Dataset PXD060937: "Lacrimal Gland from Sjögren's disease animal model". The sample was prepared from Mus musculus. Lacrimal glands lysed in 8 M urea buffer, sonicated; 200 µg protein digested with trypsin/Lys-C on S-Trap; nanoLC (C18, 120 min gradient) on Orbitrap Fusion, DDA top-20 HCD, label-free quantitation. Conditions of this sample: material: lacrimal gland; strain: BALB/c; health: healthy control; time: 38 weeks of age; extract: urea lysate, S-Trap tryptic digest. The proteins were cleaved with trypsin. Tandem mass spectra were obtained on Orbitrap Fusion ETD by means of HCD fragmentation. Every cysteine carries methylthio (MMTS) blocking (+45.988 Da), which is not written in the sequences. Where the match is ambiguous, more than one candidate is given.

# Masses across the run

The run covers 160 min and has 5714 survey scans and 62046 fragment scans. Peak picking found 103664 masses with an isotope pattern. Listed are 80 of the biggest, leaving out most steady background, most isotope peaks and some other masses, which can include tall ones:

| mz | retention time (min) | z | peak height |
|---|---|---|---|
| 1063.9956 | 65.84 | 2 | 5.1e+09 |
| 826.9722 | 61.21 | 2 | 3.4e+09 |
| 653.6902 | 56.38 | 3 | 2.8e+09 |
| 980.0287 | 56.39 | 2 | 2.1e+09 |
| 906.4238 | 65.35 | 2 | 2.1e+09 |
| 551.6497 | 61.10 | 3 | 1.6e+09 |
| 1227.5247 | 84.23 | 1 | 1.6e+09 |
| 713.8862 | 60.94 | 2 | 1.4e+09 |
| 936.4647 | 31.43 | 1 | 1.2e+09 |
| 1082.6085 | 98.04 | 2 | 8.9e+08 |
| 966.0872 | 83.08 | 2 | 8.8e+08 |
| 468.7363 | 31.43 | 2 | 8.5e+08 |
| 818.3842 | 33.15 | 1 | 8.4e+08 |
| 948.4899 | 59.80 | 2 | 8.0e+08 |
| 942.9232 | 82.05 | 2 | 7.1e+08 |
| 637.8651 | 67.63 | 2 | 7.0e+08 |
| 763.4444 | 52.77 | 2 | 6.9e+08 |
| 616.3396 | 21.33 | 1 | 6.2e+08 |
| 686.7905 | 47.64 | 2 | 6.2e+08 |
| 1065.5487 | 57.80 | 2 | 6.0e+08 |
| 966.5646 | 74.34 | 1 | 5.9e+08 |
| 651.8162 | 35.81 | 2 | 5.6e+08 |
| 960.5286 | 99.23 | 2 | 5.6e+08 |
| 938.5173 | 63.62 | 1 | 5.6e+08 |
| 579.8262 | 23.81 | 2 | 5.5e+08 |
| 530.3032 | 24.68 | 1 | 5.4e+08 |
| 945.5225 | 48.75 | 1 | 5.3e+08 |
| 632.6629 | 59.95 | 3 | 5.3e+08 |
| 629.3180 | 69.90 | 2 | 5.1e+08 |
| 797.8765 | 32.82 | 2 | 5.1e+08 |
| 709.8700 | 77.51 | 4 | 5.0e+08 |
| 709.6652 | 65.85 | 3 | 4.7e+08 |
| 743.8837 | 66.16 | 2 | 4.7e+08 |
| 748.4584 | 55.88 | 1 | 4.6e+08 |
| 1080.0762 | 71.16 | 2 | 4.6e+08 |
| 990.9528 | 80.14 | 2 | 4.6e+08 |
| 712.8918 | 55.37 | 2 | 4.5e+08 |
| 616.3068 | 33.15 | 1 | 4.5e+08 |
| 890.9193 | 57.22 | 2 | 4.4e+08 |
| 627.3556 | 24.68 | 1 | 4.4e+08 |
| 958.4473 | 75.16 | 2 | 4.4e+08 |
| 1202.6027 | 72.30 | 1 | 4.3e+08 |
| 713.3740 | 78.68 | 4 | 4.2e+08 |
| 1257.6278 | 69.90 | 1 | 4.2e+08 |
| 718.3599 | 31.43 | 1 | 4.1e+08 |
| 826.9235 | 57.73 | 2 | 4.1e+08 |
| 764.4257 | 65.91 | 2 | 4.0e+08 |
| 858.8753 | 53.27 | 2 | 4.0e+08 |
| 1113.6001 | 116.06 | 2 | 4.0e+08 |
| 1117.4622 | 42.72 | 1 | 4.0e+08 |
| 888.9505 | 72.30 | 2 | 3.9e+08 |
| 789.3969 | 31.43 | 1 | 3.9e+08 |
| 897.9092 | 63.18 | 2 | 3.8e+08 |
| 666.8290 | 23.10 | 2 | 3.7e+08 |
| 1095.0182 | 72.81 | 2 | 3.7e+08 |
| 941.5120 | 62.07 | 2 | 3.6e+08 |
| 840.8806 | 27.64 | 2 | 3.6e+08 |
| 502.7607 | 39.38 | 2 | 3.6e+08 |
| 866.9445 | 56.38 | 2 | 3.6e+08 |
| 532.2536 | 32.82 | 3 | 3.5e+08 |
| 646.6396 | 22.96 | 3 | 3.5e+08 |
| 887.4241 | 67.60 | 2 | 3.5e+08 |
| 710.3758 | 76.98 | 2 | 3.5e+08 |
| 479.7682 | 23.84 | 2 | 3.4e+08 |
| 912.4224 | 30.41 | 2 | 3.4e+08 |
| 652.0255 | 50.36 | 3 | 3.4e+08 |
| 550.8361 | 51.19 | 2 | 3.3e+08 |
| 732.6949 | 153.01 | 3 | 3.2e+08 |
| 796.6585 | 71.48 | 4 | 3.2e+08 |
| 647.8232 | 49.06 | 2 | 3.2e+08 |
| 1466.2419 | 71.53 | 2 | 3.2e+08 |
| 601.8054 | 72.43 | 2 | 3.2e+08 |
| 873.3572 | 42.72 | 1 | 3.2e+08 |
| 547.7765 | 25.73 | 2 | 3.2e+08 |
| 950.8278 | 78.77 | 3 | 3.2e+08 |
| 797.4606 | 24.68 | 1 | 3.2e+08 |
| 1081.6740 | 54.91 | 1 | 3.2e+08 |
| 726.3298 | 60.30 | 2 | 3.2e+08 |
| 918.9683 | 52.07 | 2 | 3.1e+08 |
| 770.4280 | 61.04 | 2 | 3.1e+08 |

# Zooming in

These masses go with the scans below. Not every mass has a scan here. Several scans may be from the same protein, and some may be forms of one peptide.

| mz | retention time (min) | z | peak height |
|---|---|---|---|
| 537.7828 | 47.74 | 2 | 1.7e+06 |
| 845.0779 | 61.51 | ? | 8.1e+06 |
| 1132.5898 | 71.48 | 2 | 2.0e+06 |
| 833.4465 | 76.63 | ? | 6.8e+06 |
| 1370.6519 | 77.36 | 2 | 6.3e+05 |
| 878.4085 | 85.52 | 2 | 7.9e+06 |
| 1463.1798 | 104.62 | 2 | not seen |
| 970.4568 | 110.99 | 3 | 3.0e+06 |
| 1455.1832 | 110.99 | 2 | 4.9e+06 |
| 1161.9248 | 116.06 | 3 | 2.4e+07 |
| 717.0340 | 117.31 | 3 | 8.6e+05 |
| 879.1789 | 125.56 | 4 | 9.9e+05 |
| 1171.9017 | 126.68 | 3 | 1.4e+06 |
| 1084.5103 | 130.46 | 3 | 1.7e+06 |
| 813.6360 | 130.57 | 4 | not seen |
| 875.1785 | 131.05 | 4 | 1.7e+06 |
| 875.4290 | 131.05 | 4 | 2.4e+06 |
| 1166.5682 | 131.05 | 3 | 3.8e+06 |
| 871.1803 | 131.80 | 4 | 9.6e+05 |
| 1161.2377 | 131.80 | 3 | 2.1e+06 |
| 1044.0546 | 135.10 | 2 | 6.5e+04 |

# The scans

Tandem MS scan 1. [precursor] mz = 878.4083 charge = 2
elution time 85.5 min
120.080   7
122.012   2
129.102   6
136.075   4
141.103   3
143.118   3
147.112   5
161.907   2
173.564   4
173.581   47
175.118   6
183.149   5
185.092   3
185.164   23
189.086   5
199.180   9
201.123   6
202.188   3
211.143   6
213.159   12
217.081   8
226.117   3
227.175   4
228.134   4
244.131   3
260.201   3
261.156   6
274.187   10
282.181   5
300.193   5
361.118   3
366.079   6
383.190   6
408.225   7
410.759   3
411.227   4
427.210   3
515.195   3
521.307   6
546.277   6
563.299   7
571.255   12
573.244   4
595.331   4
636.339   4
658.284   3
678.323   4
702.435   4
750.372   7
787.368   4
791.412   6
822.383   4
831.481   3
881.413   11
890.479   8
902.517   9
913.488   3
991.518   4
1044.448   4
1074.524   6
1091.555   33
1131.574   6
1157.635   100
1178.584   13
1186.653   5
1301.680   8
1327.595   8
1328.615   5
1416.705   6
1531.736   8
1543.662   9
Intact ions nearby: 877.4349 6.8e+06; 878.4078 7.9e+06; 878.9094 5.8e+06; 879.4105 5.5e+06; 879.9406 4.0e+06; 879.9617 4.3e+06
Assignments: 120.080 imm. F, 129.102 y1-H2O+, 147.112 y1+, 185.164 a2+, 213.159 b2+, 244.131 y2-NH3+, 261.156 y2+, 282.181 b3-H2O+, 300.193 b3+, 361.118 MND internal, 366.079 SEC internal, 408.225 y3+, 411.227 b4-H2O+, 521.307 y4+, 546.277 y9++, 571.255 PLMND internal, 636.339 y5+, 750.372 y6+, 881.413 y7+, 1074.524 y9-NH3+, 1091.555 y9+, 1178.584 y10+, 1327.595 y11+, 1543.662 y13+
Best hit: VLSECSPLMNDIFNK
P(correct): 0.99
Runners-up: none found
Source protein: Coatomer subunit beta (Copb1, Q9JIF7)

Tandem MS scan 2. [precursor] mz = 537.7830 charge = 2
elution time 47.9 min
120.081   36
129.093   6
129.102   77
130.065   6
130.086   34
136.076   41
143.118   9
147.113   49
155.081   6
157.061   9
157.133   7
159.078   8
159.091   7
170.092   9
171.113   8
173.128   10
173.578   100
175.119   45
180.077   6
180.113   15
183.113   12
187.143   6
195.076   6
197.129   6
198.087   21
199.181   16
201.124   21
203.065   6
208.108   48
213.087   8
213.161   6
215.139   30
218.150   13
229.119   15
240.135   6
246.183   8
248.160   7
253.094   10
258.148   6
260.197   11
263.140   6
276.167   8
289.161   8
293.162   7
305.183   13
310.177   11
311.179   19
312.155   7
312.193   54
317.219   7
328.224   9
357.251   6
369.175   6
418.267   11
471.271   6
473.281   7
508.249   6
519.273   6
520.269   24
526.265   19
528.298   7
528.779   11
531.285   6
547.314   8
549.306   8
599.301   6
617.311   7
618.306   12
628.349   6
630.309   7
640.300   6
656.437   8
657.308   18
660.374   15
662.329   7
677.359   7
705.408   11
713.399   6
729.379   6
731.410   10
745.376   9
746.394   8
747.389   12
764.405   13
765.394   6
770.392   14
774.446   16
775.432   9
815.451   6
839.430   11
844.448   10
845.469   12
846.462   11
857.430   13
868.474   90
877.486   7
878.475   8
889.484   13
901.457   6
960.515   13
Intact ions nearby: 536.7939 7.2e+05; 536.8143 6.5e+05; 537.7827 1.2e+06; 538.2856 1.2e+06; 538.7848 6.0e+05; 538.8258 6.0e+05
Assignments: 129.102 y1-H2O+, 130.086 y1-NH3+, 147.113 y1+, 170.092 a2+, 180.077 b2-H2O+, 198.087 b2+, 201.124 y2-NH3+, 218.150 y2+, 293.162 b3-H2O+, 305.183 y3+, 418.267 y4+, 508.249 b5-H2O+, 526.265 b5+, 528.779 precursor-H2O++, 549.306 y5+, 657.308 b6+, 677.359 y6+, 746.394 y7-H2O+, 764.405 y7+, 770.392 b7+, 857.430 b8+, 877.486 y8+
Best hit: QS[-18.0106]LSQMLSAK
P(correct): 0.90
Runners-up: none found
Source protein: Coatomer subunit beta (Copb1, Q9JIF7)

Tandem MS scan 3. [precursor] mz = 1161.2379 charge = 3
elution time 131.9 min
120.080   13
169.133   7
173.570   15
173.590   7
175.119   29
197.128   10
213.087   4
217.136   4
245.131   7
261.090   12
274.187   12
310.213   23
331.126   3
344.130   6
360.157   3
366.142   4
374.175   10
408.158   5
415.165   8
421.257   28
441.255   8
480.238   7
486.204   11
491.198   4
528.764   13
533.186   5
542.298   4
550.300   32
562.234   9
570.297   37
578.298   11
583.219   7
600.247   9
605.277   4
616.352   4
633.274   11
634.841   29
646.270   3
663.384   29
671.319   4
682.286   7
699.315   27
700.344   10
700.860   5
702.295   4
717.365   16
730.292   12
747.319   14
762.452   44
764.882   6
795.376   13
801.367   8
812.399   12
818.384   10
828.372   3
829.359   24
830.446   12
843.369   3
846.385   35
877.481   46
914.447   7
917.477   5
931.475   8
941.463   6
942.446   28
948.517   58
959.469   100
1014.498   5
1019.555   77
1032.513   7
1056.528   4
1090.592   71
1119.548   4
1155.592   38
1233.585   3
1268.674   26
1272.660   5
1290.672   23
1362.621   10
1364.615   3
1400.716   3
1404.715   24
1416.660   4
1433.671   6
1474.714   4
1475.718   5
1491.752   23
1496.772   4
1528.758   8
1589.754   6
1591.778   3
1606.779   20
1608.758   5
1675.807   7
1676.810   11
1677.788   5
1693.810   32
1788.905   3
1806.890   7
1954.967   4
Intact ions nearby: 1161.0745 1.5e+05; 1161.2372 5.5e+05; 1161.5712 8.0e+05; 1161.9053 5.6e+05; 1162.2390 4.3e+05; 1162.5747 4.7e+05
Assignments: 120.080 imm. F, 169.133 PV-CO internal, 175.119 y1+, 197.128 PV internal, 213.087 PD internal, 217.136 a2+, 245.131 b2+, 261.090 ME internal, 274.187 y2+, 310.213 VIP internal, 331.126 SNE internal, 344.130 PDM internal, 360.157 b3+, 374.175 LME internal, 408.158 MEF internal, 415.165 PDMA internal, 421.257 y3+, 441.255 PVLM internal, 486.204 PDMAA internal, 491.198 b4+, 550.300 y4+, 562.234 b5+, 570.297 PVLME internal, 600.247 PDMAAN internal, 605.277 a6+, 633.274 b6+, 663.384 y5+, 717.365 PVLMEF internal, 730.292 b7-NH3+, 747.319 b7+, 762.452 y6+, 795.376 y15-NH3++, 818.384 a8+, 828.372 b8-H2O+, 829.359 b8-NH3+, 846.385 b8+, 877.481 y7+, 931.475 a9+, 941.463 b9-H2O+, 942.446 b9-NH3+, 948.517 y8+, 959.469 b9+, 1019.555 y9+, 1056.528 b10+, 1090.592 y10+, 1155.592 b11+, 1268.674 b12+, 1272.660 y12-H2O+, 1290.672 y12+, 1404.715 y13+, 1474.714 y14-NH3+, 1475.718 y14-NH3+ isotope, 1491.752 y14+, 1528.758 b14+, 1589.754 y15-NH3+, 1606.779 y15+, 1693.810 y16+, 1788.905 b16+, 1806.890 y17+
Best hit: FPDMAANVIPVLMEFLSDSNEAAAADVLEFVR
P(correct): 0.95
Runners-up: none found
Source protein: Coatomer subunit beta (Copb1, Q9JIF7)

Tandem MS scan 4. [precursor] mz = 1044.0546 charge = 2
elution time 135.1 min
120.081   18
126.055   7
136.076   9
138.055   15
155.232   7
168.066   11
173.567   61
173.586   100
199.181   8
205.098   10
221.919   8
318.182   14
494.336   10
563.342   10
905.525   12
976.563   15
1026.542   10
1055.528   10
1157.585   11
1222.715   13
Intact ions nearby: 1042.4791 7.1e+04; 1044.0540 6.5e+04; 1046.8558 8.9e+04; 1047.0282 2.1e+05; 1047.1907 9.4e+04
Assignments: 120.081 imm. F, 205.098 b2+, 318.182 b3+, 563.342 y5+, 905.525 y9+, 976.563 y10+, 1222.715 y12+
Best hit: GFLLDGDFFVAASLATTLTK
P(correct): 0.90
Runners-up: none found
Source protein: Coatomer subunit beta (Copb1, Q9JIF7)

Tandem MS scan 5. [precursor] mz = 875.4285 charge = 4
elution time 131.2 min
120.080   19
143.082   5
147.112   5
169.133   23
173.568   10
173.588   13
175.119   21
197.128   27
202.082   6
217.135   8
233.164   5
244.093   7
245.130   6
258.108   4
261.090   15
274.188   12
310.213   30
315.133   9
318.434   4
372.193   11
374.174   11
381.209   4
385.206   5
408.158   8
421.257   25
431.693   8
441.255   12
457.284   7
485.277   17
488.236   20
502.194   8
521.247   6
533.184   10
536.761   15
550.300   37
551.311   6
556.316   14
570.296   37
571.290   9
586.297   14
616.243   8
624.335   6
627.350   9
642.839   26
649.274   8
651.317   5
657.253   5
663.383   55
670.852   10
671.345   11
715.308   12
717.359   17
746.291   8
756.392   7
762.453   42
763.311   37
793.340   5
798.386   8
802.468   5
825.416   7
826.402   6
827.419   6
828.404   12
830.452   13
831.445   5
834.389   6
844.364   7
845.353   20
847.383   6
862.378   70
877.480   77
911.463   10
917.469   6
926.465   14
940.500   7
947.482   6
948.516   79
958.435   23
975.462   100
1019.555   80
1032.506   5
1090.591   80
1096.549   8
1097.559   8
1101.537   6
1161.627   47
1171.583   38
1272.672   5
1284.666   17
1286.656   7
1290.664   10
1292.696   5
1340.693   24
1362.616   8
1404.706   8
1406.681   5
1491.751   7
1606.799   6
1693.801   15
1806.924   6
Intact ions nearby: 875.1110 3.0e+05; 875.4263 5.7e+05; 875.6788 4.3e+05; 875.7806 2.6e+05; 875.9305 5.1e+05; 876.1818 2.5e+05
Assignments: 120.080 imm. F, 143.082 AA internal, 169.133 PV-CO internal, 175.119 y1+, 197.128 PV internal, 202.082 SN internal, 217.135 a2+, 244.093 NE internal, 245.130 b2+, 258.108 AAD internal, 261.090 ME internal, 274.188 y2+, 310.213 VIP internal, 315.133 NEA internal, 374.174 LME internal, 408.158 MEF internal, 421.257 y3+, 441.255 PVLM internal, 502.194 PDM[+15.9949]AA internal, 521.247 LMEF internal, 550.300 y4+, 570.296 PVLME internal, 616.243 PDM[+15.9949]AAN internal, 663.383 y5+, 746.291 b7-NH3+, 762.453 y6+, 763.311 b7+, 834.389 a8+, 844.364 b8-H2O+, 845.353 b8-NH3+, 862.378 b8+, 877.480 y7+, 911.463 b9-CH4SO+, 948.516 y8+, 958.435 b9-NH3+, 975.462 b9+, 1019.555 y9+, 1090.591 y10+, 1161.627 y11+, 1171.583 b11+, 1272.672 y12-H2O+, 1284.666 b12+, 1290.664 y12+, 1404.706 y13+, 1491.751 y14+, 1693.801 y16+
Best hit: FPDM[+15.9949]AANVIPVLMEFLSDSNEAAAADVLEFVR at M+1
P(correct): 0.90
Runners-up: FP[+15.9949]DMAANVIPVLMEFLSDSNEAAAADVLEFVR at M+1 (0.10)
Source protein: Coatomer subunit beta (Copb1, Q9JIF7)

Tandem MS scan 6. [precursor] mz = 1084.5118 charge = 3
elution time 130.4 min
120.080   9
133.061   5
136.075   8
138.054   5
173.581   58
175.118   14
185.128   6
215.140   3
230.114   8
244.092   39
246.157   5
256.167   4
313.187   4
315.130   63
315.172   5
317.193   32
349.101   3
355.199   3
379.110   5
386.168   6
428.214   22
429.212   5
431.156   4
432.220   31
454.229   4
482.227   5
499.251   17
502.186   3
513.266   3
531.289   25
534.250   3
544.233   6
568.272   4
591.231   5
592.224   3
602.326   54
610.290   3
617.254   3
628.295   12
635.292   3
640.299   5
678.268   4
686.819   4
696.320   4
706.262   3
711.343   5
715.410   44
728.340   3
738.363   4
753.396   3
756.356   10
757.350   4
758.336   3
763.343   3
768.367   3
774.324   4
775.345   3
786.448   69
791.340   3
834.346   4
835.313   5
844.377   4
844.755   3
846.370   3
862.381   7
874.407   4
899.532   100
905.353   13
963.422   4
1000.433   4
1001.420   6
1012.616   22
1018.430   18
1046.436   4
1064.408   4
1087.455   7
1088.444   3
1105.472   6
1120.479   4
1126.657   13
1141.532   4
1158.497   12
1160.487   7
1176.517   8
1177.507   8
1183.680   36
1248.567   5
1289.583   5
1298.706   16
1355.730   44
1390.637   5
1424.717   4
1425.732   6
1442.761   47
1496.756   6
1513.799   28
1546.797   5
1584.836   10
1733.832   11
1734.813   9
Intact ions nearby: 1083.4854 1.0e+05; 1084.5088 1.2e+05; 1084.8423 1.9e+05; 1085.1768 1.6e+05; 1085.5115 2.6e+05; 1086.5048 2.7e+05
Assignments: 175.118 y1+, 185.128 AL internal, 215.140 LT internal, 230.114 TQ internal, 244.092 b2+, 246.157 y2+, 256.167 ALA internal, 313.187 QAL internal, 315.130 b3+, 317.193 y3+, 349.101 QCA internal, 379.110 TQC internal, 428.214 b4+, 432.220 y4+, 482.227 b5-NH3+, 499.251 b5+, 531.289 y5+, 602.326 y6+, 628.295 b6+, 715.410 y7+, 756.356 b7+, 786.448 y8+, 899.532 y9+, 905.353 b8+, 1000.433 b9-H2O+, 1012.616 y10+, 1018.430 b9+, 1087.455 b10-H2O+, 1088.444 b10-NH3+, 1105.472 b10+, 1126.657 y11+, 1158.497 b11-H2O+, 1183.680 y12+, 1289.583 b12+, 1298.706 y13+, 1355.730 y14+, 1390.637 b13+, 1425.732 y15-NH3+, 1442.761 y15+, 1513.799 y16+, 1584.836 y17+, 1733.832 y18+
Best hit: DQALAEQCLSALTQCAASGDGNILALAVDAAR
P(correct): 0.99
Runners-up: none found
Source protein: Methylmalonyl-CoA mutase, mitochondrial (Mmut, P16332)

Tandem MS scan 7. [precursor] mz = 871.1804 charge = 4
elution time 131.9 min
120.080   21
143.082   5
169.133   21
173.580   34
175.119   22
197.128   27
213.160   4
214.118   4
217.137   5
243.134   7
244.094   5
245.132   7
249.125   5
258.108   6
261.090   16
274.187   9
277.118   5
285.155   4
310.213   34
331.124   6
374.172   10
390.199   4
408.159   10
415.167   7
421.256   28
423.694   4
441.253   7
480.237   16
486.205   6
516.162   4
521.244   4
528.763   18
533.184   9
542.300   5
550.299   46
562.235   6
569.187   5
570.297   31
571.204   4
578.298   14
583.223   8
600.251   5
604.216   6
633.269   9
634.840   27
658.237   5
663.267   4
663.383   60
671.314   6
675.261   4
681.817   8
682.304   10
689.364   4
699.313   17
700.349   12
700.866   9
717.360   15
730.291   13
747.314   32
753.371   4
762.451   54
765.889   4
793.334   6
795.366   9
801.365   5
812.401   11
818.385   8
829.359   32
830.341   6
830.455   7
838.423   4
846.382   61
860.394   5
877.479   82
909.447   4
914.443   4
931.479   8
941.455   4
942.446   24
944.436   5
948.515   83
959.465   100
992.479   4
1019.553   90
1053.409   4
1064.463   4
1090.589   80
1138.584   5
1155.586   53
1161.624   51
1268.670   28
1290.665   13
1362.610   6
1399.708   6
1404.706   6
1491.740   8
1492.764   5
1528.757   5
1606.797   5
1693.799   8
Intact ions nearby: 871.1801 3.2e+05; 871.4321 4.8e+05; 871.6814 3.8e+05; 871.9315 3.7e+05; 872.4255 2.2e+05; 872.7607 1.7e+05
The same neutral mass as scan 3, in a different charge state and at about the same time. Shared peaks include scan 3's y7+, y8+, y9+, y10+, y12+, y13+, y14+ and y16+.
Assignments: 120.080 imm. F, 143.082 AA internal, 169.133 PV-CO internal, 175.119 y1+, 197.128 PV internal, 213.160 VI internal, 214.118 NV internal, 217.137 a2+, 243.134 LE internal, 244.094 NE internal, 245.132 b2+, 249.125 EF-CO internal, 258.108 AAD internal, 261.090 ME internal, 274.187 y2+, 277.118 EF internal, 285.155 ANV internal, 310.213 VIP internal, 331.124 SNE internal, 374.172 LME internal, 390.199 EFL internal, 408.159 MEF internal, 415.167 PDMA internal, 421.256 y3+, 441.253 PVLM internal, 486.205 PDMAA internal, 521.244 LMEF internal, 550.299 y4+, 562.235 b5+, 570.297 PVLME internal, 633.269 b6+, 663.383 y5+, 717.360 PVLMEF internal, 730.291 b7-NH3+, 747.314 b7+, 762.451 y6+, 818.385 a8+, 829.359 b8-NH3+, 846.382 b8+, 877.479 y7+, 941.455 b9-H2O+, 942.446 b9-NH3+, 948.515 y8+, 959.465 b9+, 1019.553 y9+, 1090.589 y10+, 1155.586 b11+, 1161.624 y11+, 1268.670 b12+, 1290.665 y12+, 1399.708 b13+, 1404.706 y13+, 1491.740 y14+, 1528.757 b14+, 1693.799 y16+
Best hit: FPDMAANVIPVLMEFLSDSNEAAAADVLEFVR
P(correct): 0.95
Runners-up: none found
Source protein: Coatomer subunit beta (Copb1, Q9JIF7)

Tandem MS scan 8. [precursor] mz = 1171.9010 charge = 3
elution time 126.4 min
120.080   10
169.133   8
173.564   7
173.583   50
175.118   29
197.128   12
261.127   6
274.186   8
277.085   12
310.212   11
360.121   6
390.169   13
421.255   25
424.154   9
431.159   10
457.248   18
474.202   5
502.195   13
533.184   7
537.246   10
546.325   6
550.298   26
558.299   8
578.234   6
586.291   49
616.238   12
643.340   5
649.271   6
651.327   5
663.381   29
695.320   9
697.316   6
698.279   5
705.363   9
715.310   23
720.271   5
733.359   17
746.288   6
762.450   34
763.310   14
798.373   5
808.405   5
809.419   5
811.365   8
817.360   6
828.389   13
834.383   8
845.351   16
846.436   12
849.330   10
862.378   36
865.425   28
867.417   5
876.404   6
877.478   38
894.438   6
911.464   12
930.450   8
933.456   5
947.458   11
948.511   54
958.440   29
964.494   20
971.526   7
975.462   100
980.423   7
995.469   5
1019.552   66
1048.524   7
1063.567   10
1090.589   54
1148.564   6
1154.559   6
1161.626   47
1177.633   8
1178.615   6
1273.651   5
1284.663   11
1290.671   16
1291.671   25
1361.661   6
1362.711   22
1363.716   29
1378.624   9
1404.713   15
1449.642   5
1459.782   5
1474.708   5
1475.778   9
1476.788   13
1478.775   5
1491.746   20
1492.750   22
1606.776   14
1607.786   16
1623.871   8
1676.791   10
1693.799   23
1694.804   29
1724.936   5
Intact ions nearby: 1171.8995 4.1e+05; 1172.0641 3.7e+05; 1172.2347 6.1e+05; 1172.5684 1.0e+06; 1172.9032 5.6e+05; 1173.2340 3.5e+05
Compared with scan 7, the neutral mass is about 31.99 Da heavier. Shared peaks include scan 7's y8+, y9+, y10+, y11+, y12+, y13+, y14+ and y16+.
Assignments: 120.080 imm. F, 169.133 PV-CO internal, 175.118 y1+, 197.128 PV internal, 261.127 LM[+15.9949] internal, 274.186 y2+, 277.085 M[+15.9949]E internal, 310.212 VIP internal, 360.121 PDM[+15.9949] internal, 390.169 LM[+15.9949]E internal, 421.255 y3+, 424.154 M[+15.9949]EF internal, 431.159 PDM[+15.9949]A internal, 457.248 PVLM[+15.9949] internal, 502.195 PDM[+15.9949]AA internal, 550.298 y4+, 578.234 b5+, 586.291 PVLM[+15.9949]E internal, 616.238 PDM[+15.9949]AAN internal, 649.271 b6+, 663.381 y5+, 733.359 PVLM[+15.9949]EF internal, 746.288 b7-NH3+, 762.450 y6+, 763.310 b7+, 798.373 b8-CH4SO+, 834.383 a8+, 845.351 b8-NH3+, 862.378 b8+, 877.478 y7+, 911.464 b9-CH4SO+, 948.511 y8+, 958.440 b9-NH3+, 975.462 b9+, 1019.552 y9+, 1090.589 y10+, 1154.559 b11-NH3+, 1161.626 y11+, 1273.651 y12-NH3+, 1284.663 b12+, 1290.671 y12+, 1291.671 y12+ isotope, 1404.713 y13+, 1474.708 y14-NH3+, 1491.746 y14+, 1492.750 y14+ isotope, 1606.776 y15+, 1607.786 y15+ isotope, 1676.791 y16-NH3+, 1693.799 y16+, 1694.804 y16+ isotope
Best hit: FPDM[+15.9949]AANVIPVLM[+15.9949]EFLSDSNEAAAADVLEFVR
P(correct): 0.99
Runners-up: none found
Source protein: Coatomer subunit beta (Copb1, Q9JIF7)

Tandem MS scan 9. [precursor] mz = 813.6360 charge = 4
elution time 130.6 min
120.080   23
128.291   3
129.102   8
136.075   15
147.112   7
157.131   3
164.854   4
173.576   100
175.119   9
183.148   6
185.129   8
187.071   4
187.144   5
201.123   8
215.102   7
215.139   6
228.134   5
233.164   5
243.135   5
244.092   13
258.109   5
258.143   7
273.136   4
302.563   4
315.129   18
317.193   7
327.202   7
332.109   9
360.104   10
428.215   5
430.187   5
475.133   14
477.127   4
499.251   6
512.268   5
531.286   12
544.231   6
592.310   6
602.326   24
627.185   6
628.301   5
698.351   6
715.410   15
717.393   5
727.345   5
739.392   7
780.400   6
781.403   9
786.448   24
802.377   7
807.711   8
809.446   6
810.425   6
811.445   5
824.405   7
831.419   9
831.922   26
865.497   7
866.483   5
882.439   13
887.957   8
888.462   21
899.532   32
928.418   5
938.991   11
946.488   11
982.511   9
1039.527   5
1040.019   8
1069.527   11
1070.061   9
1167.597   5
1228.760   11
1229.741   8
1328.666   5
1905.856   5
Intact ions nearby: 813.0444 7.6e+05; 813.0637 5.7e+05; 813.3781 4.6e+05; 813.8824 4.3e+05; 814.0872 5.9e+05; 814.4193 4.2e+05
Same neutral mass as scan 6, at another charge and at about the same time. Shared peaks include that scan's b6+, y1+, y3+, y5+, y6+, y7+, y8+ and y9+.
Assignments: 175.119 y1+, 244.092 b2+, 258.109 DAA internal, 315.129 b3+, 317.193 y3+, 428.215 b4+, 499.251 b5+, 531.286 y5+, 602.326 y6+, 628.301 b6+, 715.410 y7+, 786.448 y8+, 899.532 y9+
Best hit: DQALAEQCLSALTQCAASGDGNILALAVDAAR
P(correct): 0.90
Runners-up: none found
Source protein: Methylmalonyl-CoA mutase, mitochondrial (Mmut, P16332)

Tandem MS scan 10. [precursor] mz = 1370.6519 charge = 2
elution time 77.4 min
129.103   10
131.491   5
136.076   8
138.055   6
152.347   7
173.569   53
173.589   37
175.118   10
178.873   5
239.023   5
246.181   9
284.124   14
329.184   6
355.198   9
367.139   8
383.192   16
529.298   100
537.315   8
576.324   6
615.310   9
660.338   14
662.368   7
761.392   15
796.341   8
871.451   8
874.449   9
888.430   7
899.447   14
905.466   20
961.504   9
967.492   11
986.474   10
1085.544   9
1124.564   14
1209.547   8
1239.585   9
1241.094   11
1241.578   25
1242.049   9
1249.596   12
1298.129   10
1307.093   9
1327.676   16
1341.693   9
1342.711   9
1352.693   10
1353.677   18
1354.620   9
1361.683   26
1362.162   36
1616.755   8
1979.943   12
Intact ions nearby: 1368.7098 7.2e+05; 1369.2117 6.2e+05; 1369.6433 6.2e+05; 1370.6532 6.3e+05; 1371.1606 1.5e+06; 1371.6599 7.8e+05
Assignments: 129.103 y1-H2O+, 136.076 imm. Y, 246.181 y2+, 284.124 PGE internal, 329.184 SQL internal, 383.192 PGEV internal, 529.298 y5+, 615.310 b6+, 660.338 y6+, 761.392 y7+, 899.447 b8+, 961.504 y9+, 986.474 b9+, 1085.544 b10+, 1124.564 y10+, 1239.585 y11+, 1362.162 precursor-NH3++, 1616.755 b15+, 1979.943 b18+
Best hit: ASQSQLFHSVTDTVDYSLTMPGEVK
P(correct): 0.90
Runners-up: none found
Source protein: Brefeldin A-inhibited guanine nucleotide-exchange protein 3 (Arfgef3, Q3UGY8)

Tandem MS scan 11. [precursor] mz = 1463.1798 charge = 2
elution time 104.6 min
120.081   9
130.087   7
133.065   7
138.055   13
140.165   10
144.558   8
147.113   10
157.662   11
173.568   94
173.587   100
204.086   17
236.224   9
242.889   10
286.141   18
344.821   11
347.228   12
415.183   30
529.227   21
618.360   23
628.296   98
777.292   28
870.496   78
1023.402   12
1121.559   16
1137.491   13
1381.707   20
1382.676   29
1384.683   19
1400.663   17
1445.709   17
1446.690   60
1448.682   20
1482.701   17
Assignments: 130.087 y1-NH3+, 147.113 y1+, 286.141 b3+, 347.228 y3+, 415.183 b4+, 529.227 b5+, 628.296 b6+, 777.292 b7+, 870.496 y8+, 1023.402 b9-H2O+
Best hit: [+42.0106]-TAAENVCYTLINVPM[+15.9949]DSEPPSEISLK
P(correct): 0.90
Runners-up: none found
Source protein: Coatomer subunit beta (Copb1, Q9JIF7)

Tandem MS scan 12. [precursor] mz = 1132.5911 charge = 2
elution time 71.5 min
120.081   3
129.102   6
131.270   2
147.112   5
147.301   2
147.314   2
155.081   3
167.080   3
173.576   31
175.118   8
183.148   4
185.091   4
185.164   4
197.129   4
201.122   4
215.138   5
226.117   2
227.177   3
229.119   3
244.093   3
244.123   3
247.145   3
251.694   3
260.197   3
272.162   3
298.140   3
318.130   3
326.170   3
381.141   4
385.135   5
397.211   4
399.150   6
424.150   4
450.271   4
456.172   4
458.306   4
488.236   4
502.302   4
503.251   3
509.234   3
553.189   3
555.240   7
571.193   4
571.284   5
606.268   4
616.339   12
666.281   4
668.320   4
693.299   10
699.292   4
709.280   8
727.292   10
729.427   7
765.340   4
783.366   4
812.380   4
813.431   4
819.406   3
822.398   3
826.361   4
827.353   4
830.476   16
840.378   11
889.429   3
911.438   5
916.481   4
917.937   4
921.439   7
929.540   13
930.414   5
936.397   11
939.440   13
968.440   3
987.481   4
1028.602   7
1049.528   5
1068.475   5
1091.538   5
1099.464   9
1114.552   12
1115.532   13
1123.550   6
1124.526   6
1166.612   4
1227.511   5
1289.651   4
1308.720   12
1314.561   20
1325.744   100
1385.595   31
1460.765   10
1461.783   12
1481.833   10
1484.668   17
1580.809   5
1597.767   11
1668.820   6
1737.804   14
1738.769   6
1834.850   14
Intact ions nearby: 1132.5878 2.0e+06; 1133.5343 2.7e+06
Assignments: 129.102 y1-H2O+, 147.112 y1+, 185.164 a2+, 244.093 GEG internal, 260.197 y2+, 298.140 PEA internal, 326.170 VPE internal, 385.135 N[+0.9840]GPD internal, 397.211 VPEA internal, 399.150 PDGE internal, 456.172 PDGEG internal, 502.302 y4+, 555.240 PDGEGV internal, 616.339 y5+, 729.427 y6+, 765.340 b8-H2O+, 783.366 b8+, 812.380 a9+, 830.476 y7+, 840.378 b9+, 921.439 b10-H2O+, 929.540 y8+, 939.440 b10+, 1028.602 y9+, 1308.720 y12-NH3+, 1325.744 y12+, 1481.833 y14+
Best hit: VLN[+0.9840]GPDGEGVPEAVVTLNNQIK
P(correct): 0.90
Runners-up: none found
Source protein: BOS complex subunit NOMO1 (Nomo1, Q6GQT9)

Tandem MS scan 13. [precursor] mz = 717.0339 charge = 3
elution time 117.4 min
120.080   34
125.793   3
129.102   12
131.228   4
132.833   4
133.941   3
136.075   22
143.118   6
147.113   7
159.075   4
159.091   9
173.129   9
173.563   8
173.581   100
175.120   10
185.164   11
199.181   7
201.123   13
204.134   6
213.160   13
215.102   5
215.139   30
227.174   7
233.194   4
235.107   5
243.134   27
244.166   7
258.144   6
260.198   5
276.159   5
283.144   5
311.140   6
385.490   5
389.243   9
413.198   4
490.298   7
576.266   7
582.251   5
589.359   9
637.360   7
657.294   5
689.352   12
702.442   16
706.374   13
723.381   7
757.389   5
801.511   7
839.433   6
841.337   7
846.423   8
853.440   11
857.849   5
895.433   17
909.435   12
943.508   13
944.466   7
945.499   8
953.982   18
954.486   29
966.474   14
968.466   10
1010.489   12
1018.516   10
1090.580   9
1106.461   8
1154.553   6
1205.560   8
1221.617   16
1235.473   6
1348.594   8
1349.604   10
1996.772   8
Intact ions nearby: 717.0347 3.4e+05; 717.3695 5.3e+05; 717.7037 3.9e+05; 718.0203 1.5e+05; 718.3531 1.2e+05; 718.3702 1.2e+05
Assignments: 129.102 y1-H2O+, 147.113 y1+, 215.139 a2+, 243.134 b2+, 258.144 y2-H2O+, 276.159 y2+, 389.243 y3+, 589.359 y5+, 702.442 y6+, 801.511 y7+, 839.433 b7-H2O+, 953.982 y16++, 954.486 y16++ isotope, 1018.516 y17++, 1348.594 b11+, 1349.604 b11+ isotope
Best hit: IETELRDICNDVLSLLEK
P(correct): 0.90
Runners-up: none found
Source protein: 14-3-3 protein zeta/delta (Ywhaz, P63101)

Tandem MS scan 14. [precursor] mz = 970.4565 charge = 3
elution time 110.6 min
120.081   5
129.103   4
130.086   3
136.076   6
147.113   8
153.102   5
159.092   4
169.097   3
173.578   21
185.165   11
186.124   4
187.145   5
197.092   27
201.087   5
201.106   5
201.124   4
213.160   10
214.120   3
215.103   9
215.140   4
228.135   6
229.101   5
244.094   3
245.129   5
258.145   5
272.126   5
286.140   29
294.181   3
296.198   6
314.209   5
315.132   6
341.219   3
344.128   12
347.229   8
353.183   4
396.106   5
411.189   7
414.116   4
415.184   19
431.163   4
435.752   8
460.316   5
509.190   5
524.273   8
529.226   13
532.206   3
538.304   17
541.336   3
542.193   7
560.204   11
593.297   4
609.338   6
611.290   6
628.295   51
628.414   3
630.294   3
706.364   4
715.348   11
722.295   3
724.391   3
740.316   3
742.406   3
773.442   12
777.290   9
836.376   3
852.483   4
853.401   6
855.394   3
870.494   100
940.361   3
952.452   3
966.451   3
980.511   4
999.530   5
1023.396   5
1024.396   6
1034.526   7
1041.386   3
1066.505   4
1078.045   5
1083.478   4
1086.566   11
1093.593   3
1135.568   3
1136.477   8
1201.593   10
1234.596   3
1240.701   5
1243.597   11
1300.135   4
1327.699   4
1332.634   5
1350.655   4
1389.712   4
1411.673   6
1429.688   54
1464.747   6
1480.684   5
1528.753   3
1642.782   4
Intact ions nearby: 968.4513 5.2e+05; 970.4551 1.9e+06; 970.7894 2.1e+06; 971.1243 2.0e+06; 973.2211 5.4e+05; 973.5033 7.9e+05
Relative to scan 11, this peptide measures about 16.00 Da lighter. Recurring here: scan 11's b3+, b4+, b5+, b6+, b7+, y1+, y3+ and y8+.
Assignments: 129.103 y1-H2O+, 130.086 y1-NH3+, 136.076 imm. Y, 147.113 y1+, 186.124 NV-CO internal, 187.145 TL-CO internal, 197.092 b2-H2O+, 201.087 AE internal, 201.106 PM-CO internal, 201.124 IS internal, 214.120 NV internal, 215.103 b2+, 215.140 TL internal, 228.135 IN internal, 229.101 PM internal, 244.094 EN internal, 258.145 a3+, 272.126 AAE internal, 286.140 b3+, 296.198 ISL-H2O internal, 314.209 ISL internal, 315.132 AEN internal, 341.219 LIN internal, 344.128 PMD internal, 347.229 y3+, 396.106 CYT-H2O internal, 411.189 SEPP internal, 414.116 CYT internal, 415.184 b4+, 431.163 PMDS internal, 435.752 y8++, 460.316 y4+, 524.273 PPSEI internal, 529.226 b5+, 560.204 PMDSE internal, 628.295 b6+, 715.348 y13++, 773.442 y7+, 777.290 b7+, 852.483 y8-H2O+, 870.494 y8+, 940.361 b8+, 999.530 y9+, 1023.396 b9-H2O+, 1024.396 b9-H2O+ isotope, 1086.566 y10+, 1136.477 b10-H2O+, 1201.593 y11+, 1332.634 y12+, 1411.673 y13-H2O+, 1429.688 y13+, 1480.684 b13+, 1528.753 y14+
Best hit: [+42.0106]-TAAENVCYTLINVPMDSEPPSEISLK
P(correct): 0.99
Runners-up: none found
Source protein: Coatomer subunit beta (Copb1, Q9JIF7)

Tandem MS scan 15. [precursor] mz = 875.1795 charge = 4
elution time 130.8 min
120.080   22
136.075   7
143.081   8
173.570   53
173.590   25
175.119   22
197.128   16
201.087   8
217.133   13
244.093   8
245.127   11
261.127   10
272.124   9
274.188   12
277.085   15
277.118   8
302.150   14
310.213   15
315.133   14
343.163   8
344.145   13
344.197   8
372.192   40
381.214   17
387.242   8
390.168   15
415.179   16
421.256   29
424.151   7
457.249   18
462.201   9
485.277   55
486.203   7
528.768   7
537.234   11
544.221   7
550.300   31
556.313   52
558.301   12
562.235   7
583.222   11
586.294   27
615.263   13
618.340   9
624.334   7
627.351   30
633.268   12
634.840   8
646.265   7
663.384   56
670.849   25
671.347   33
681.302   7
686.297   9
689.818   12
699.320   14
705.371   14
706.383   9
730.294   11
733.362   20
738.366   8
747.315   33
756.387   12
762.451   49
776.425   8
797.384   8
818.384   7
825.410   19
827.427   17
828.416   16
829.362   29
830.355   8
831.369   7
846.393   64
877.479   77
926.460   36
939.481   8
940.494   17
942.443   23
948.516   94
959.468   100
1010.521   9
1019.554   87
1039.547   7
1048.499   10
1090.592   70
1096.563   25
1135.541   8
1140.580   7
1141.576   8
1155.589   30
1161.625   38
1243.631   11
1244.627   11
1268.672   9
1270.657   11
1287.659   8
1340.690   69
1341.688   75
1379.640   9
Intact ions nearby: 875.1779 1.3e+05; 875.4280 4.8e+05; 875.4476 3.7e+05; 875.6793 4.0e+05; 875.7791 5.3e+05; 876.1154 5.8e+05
Compared with scan 8, this peptide measures about 15.99 Da lighter. Recurring here: scan 8's y4+, y5+, y6+, y7+, y8+, y9+, y10+ and y11+. Shifted by that mass: scan 8's b5+ to 562.235, b6+ to 633.268, b7+ to 747.315, b9+ to 959.468, b12+ to 1268.672.
Assignments: 120.080 imm. F, 143.081 AA internal, 175.119 y1+, 197.128 PV internal, 201.087 EA internal, 217.133 a2+, 244.093 NE internal, 245.127 b2+, 261.127 LM[+15.9949] internal, 272.124 EAA internal, 274.188 y2+, 277.085 M[+15.9949]E internal, 277.118 EF internal, 310.213 VIP internal, 315.133 NEA internal, 343.163 EAAA internal, 390.168 LM[+15.9949]E internal, 421.256 y3+, 457.249 PVLM[+15.9949] internal, 486.203 PDMAA internal, 544.221 b5-H2O+, 550.300 y4+, 562.235 b5+, 586.294 PVLM[+15.9949]E internal, 615.263 b6-H2O+, 633.268 b6+, 663.384 y5+, 730.294 b7-NH3+, 733.362 PVLM[+15.9949]EF internal, 747.315 b7+, 762.451 y6+, 829.362 b8-NH3+, 877.479 y7+, 942.443 b9-NH3+, 948.516 y8+, 959.468 b9+, 1019.554 y9+, 1090.592 y10+, 1155.589 b11+, 1161.625 y11+, 1268.672 b12+
Best hit: FPDMAANVIPVLM[+15.9949]EFLSDSNEAAAADVLEFVR
P(correct): 0.99
Runners-up: none found
Source protein: Coatomer subunit beta (Copb1, Q9JIF7)

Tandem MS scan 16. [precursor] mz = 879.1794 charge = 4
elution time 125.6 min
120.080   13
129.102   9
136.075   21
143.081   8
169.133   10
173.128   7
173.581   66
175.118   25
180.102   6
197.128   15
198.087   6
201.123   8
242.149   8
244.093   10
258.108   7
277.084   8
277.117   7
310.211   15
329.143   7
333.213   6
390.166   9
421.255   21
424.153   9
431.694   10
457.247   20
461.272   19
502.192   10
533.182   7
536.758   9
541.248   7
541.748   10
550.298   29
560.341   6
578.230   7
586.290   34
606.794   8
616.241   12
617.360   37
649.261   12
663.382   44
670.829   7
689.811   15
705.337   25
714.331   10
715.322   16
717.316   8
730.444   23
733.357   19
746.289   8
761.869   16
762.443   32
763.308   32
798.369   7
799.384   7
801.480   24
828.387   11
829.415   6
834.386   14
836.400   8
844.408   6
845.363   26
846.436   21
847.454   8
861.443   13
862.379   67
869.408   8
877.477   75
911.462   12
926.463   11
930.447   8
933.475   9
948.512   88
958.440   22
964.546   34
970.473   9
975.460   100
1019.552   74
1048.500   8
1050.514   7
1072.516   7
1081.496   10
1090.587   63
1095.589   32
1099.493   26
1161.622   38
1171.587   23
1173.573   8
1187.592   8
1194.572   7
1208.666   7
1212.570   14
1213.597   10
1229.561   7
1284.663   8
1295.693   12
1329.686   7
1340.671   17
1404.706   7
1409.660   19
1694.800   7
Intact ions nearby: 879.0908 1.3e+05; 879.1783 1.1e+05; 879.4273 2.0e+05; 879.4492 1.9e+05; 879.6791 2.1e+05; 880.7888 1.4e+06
Same neutral mass as scan 8, in a different charge state. Shared peaks include that scan's y5+, y6+, y7+, y8+, y9+, y10+, y11+ and y13+.
Assignments: 120.080 imm. F, 143.081 AA internal, 169.133 PV-CO internal, 173.128 LS-CO internal, 175.118 y1+, 197.128 PV internal, 201.123 LS internal, 244.093 NE internal, 258.108 AAD internal, 277.084 M[+15.9949]E internal, 277.117 EF internal, 310.211 VIP internal, 329.143 AAAD internal, 390.166 LM[+15.9949]E internal, 421.255 y3+, 424.153 M[+15.9949]EF internal, 457.247 PVLM[+15.9949] internal, 502.192 PDM[+15.9949]AA internal, 550.298 y4+, 578.230 b5+, 586.290 PVLM[+15.9949]E internal, 616.241 PDM[+15.9949]AAN internal, 649.261 b6+, 663.382 y5+, 733.357 PVLM[+15.9949]EF internal, 746.289 b7-NH3+, 762.443 y6+, 763.308 b7+, 834.386 a8+, 862.379 b8+, 877.477 y7+, 911.462 b9-CH4SO+, 948.512 y8+, 958.440 b9-NH3+, 975.460 b9+, 1019.552 y9+, 1072.516 b10+, 1090.587 y10+, 1161.622 y11+, 1171.587 b11+, 1284.663 b12+, 1404.706 y13+
Best hit: FPDM[+15.9949]AANVIPVLM[+15.9949]EFLSDSNEAAAADVLEFVR
P(correct): 0.98
Runners-up: none found
Source protein: Coatomer subunit beta (Copb1, Q9JIF7)

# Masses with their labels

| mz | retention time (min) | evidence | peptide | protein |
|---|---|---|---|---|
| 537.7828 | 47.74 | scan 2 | QS[-18.0106]LSQMLSAK | Copb1 |
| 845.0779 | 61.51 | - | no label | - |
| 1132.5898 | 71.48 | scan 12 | VLN[+0.9840]GPDGEGVPEAVVTLNNQIK | Nomo1 |
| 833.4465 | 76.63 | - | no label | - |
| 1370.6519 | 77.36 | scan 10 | ASQSQLFHSVTDTVDYSLTMPGEVK | Arfgef3 |
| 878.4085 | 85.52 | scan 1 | VLSECSPLMNDIFNK | Copb1 |
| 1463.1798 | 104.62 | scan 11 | [+42.0106]-TAAENVCYTLINVPM[+15.9949]DSEPPSEISLK | Copb1 |
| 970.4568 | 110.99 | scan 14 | [+42.0106]-TAAENVCYTLINVPMDSEPPSEISLK | Copb1 |
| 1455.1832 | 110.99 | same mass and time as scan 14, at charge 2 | [+42.0106]-TAAENVCYTLINVPMDSEPPSEISLK | Copb1 |
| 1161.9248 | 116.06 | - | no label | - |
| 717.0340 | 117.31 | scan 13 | IETELRDICNDVLSLLEK | Ywhaz |
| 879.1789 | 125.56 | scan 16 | FPDM[+15.9949]AANVIPVLM[+15.9949]EFLSDSNEAAAADVLEFVR | Copb1 |
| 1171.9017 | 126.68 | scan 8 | FPDM[+15.9949]AANVIPVLM[+15.9949]EFLSDSNEAAAADVLEFVR | Copb1 |
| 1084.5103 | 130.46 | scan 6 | DQALAEQCLSALTQCAASGDGNILALAVDAAR | Mmut |
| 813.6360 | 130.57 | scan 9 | DQALAEQCLSALTQCAASGDGNILALAVDAAR | Mmut |
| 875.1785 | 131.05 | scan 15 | FPDMAANVIPVLM[+15.9949]EFLSDSNEAAAADVLEFVR | Copb1 |
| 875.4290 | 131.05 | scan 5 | FPDM[+15.9949]AANVIPVLMEFLSDSNEAAAADVLEFVR at M+1 (site uncertain) | Copb1 |
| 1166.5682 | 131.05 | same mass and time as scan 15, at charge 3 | FPDMAANVIPVLM[+15.9949]EFLSDSNEAAAADVLEFVR | Copb1 |
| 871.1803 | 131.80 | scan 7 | FPDMAANVIPVLMEFLSDSNEAAAADVLEFVR | Copb1 |
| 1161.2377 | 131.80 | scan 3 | FPDMAANVIPVLMEFLSDSNEAAAADVLEFVR | Copb1 |
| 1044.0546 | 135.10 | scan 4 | GFLLDGDFFVAASLATTLTK | Copb1 |

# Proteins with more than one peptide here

- Scans 1, 2, 3, 4, 5, 7, 8, 11, 14, 15 and 16: 5 peptides of Coatomer subunit beta (Copb1, Q9JIF7). These scans cover residues 2-27, 394-425, 544-563, 619-633 and 637-646 of its 953 residues.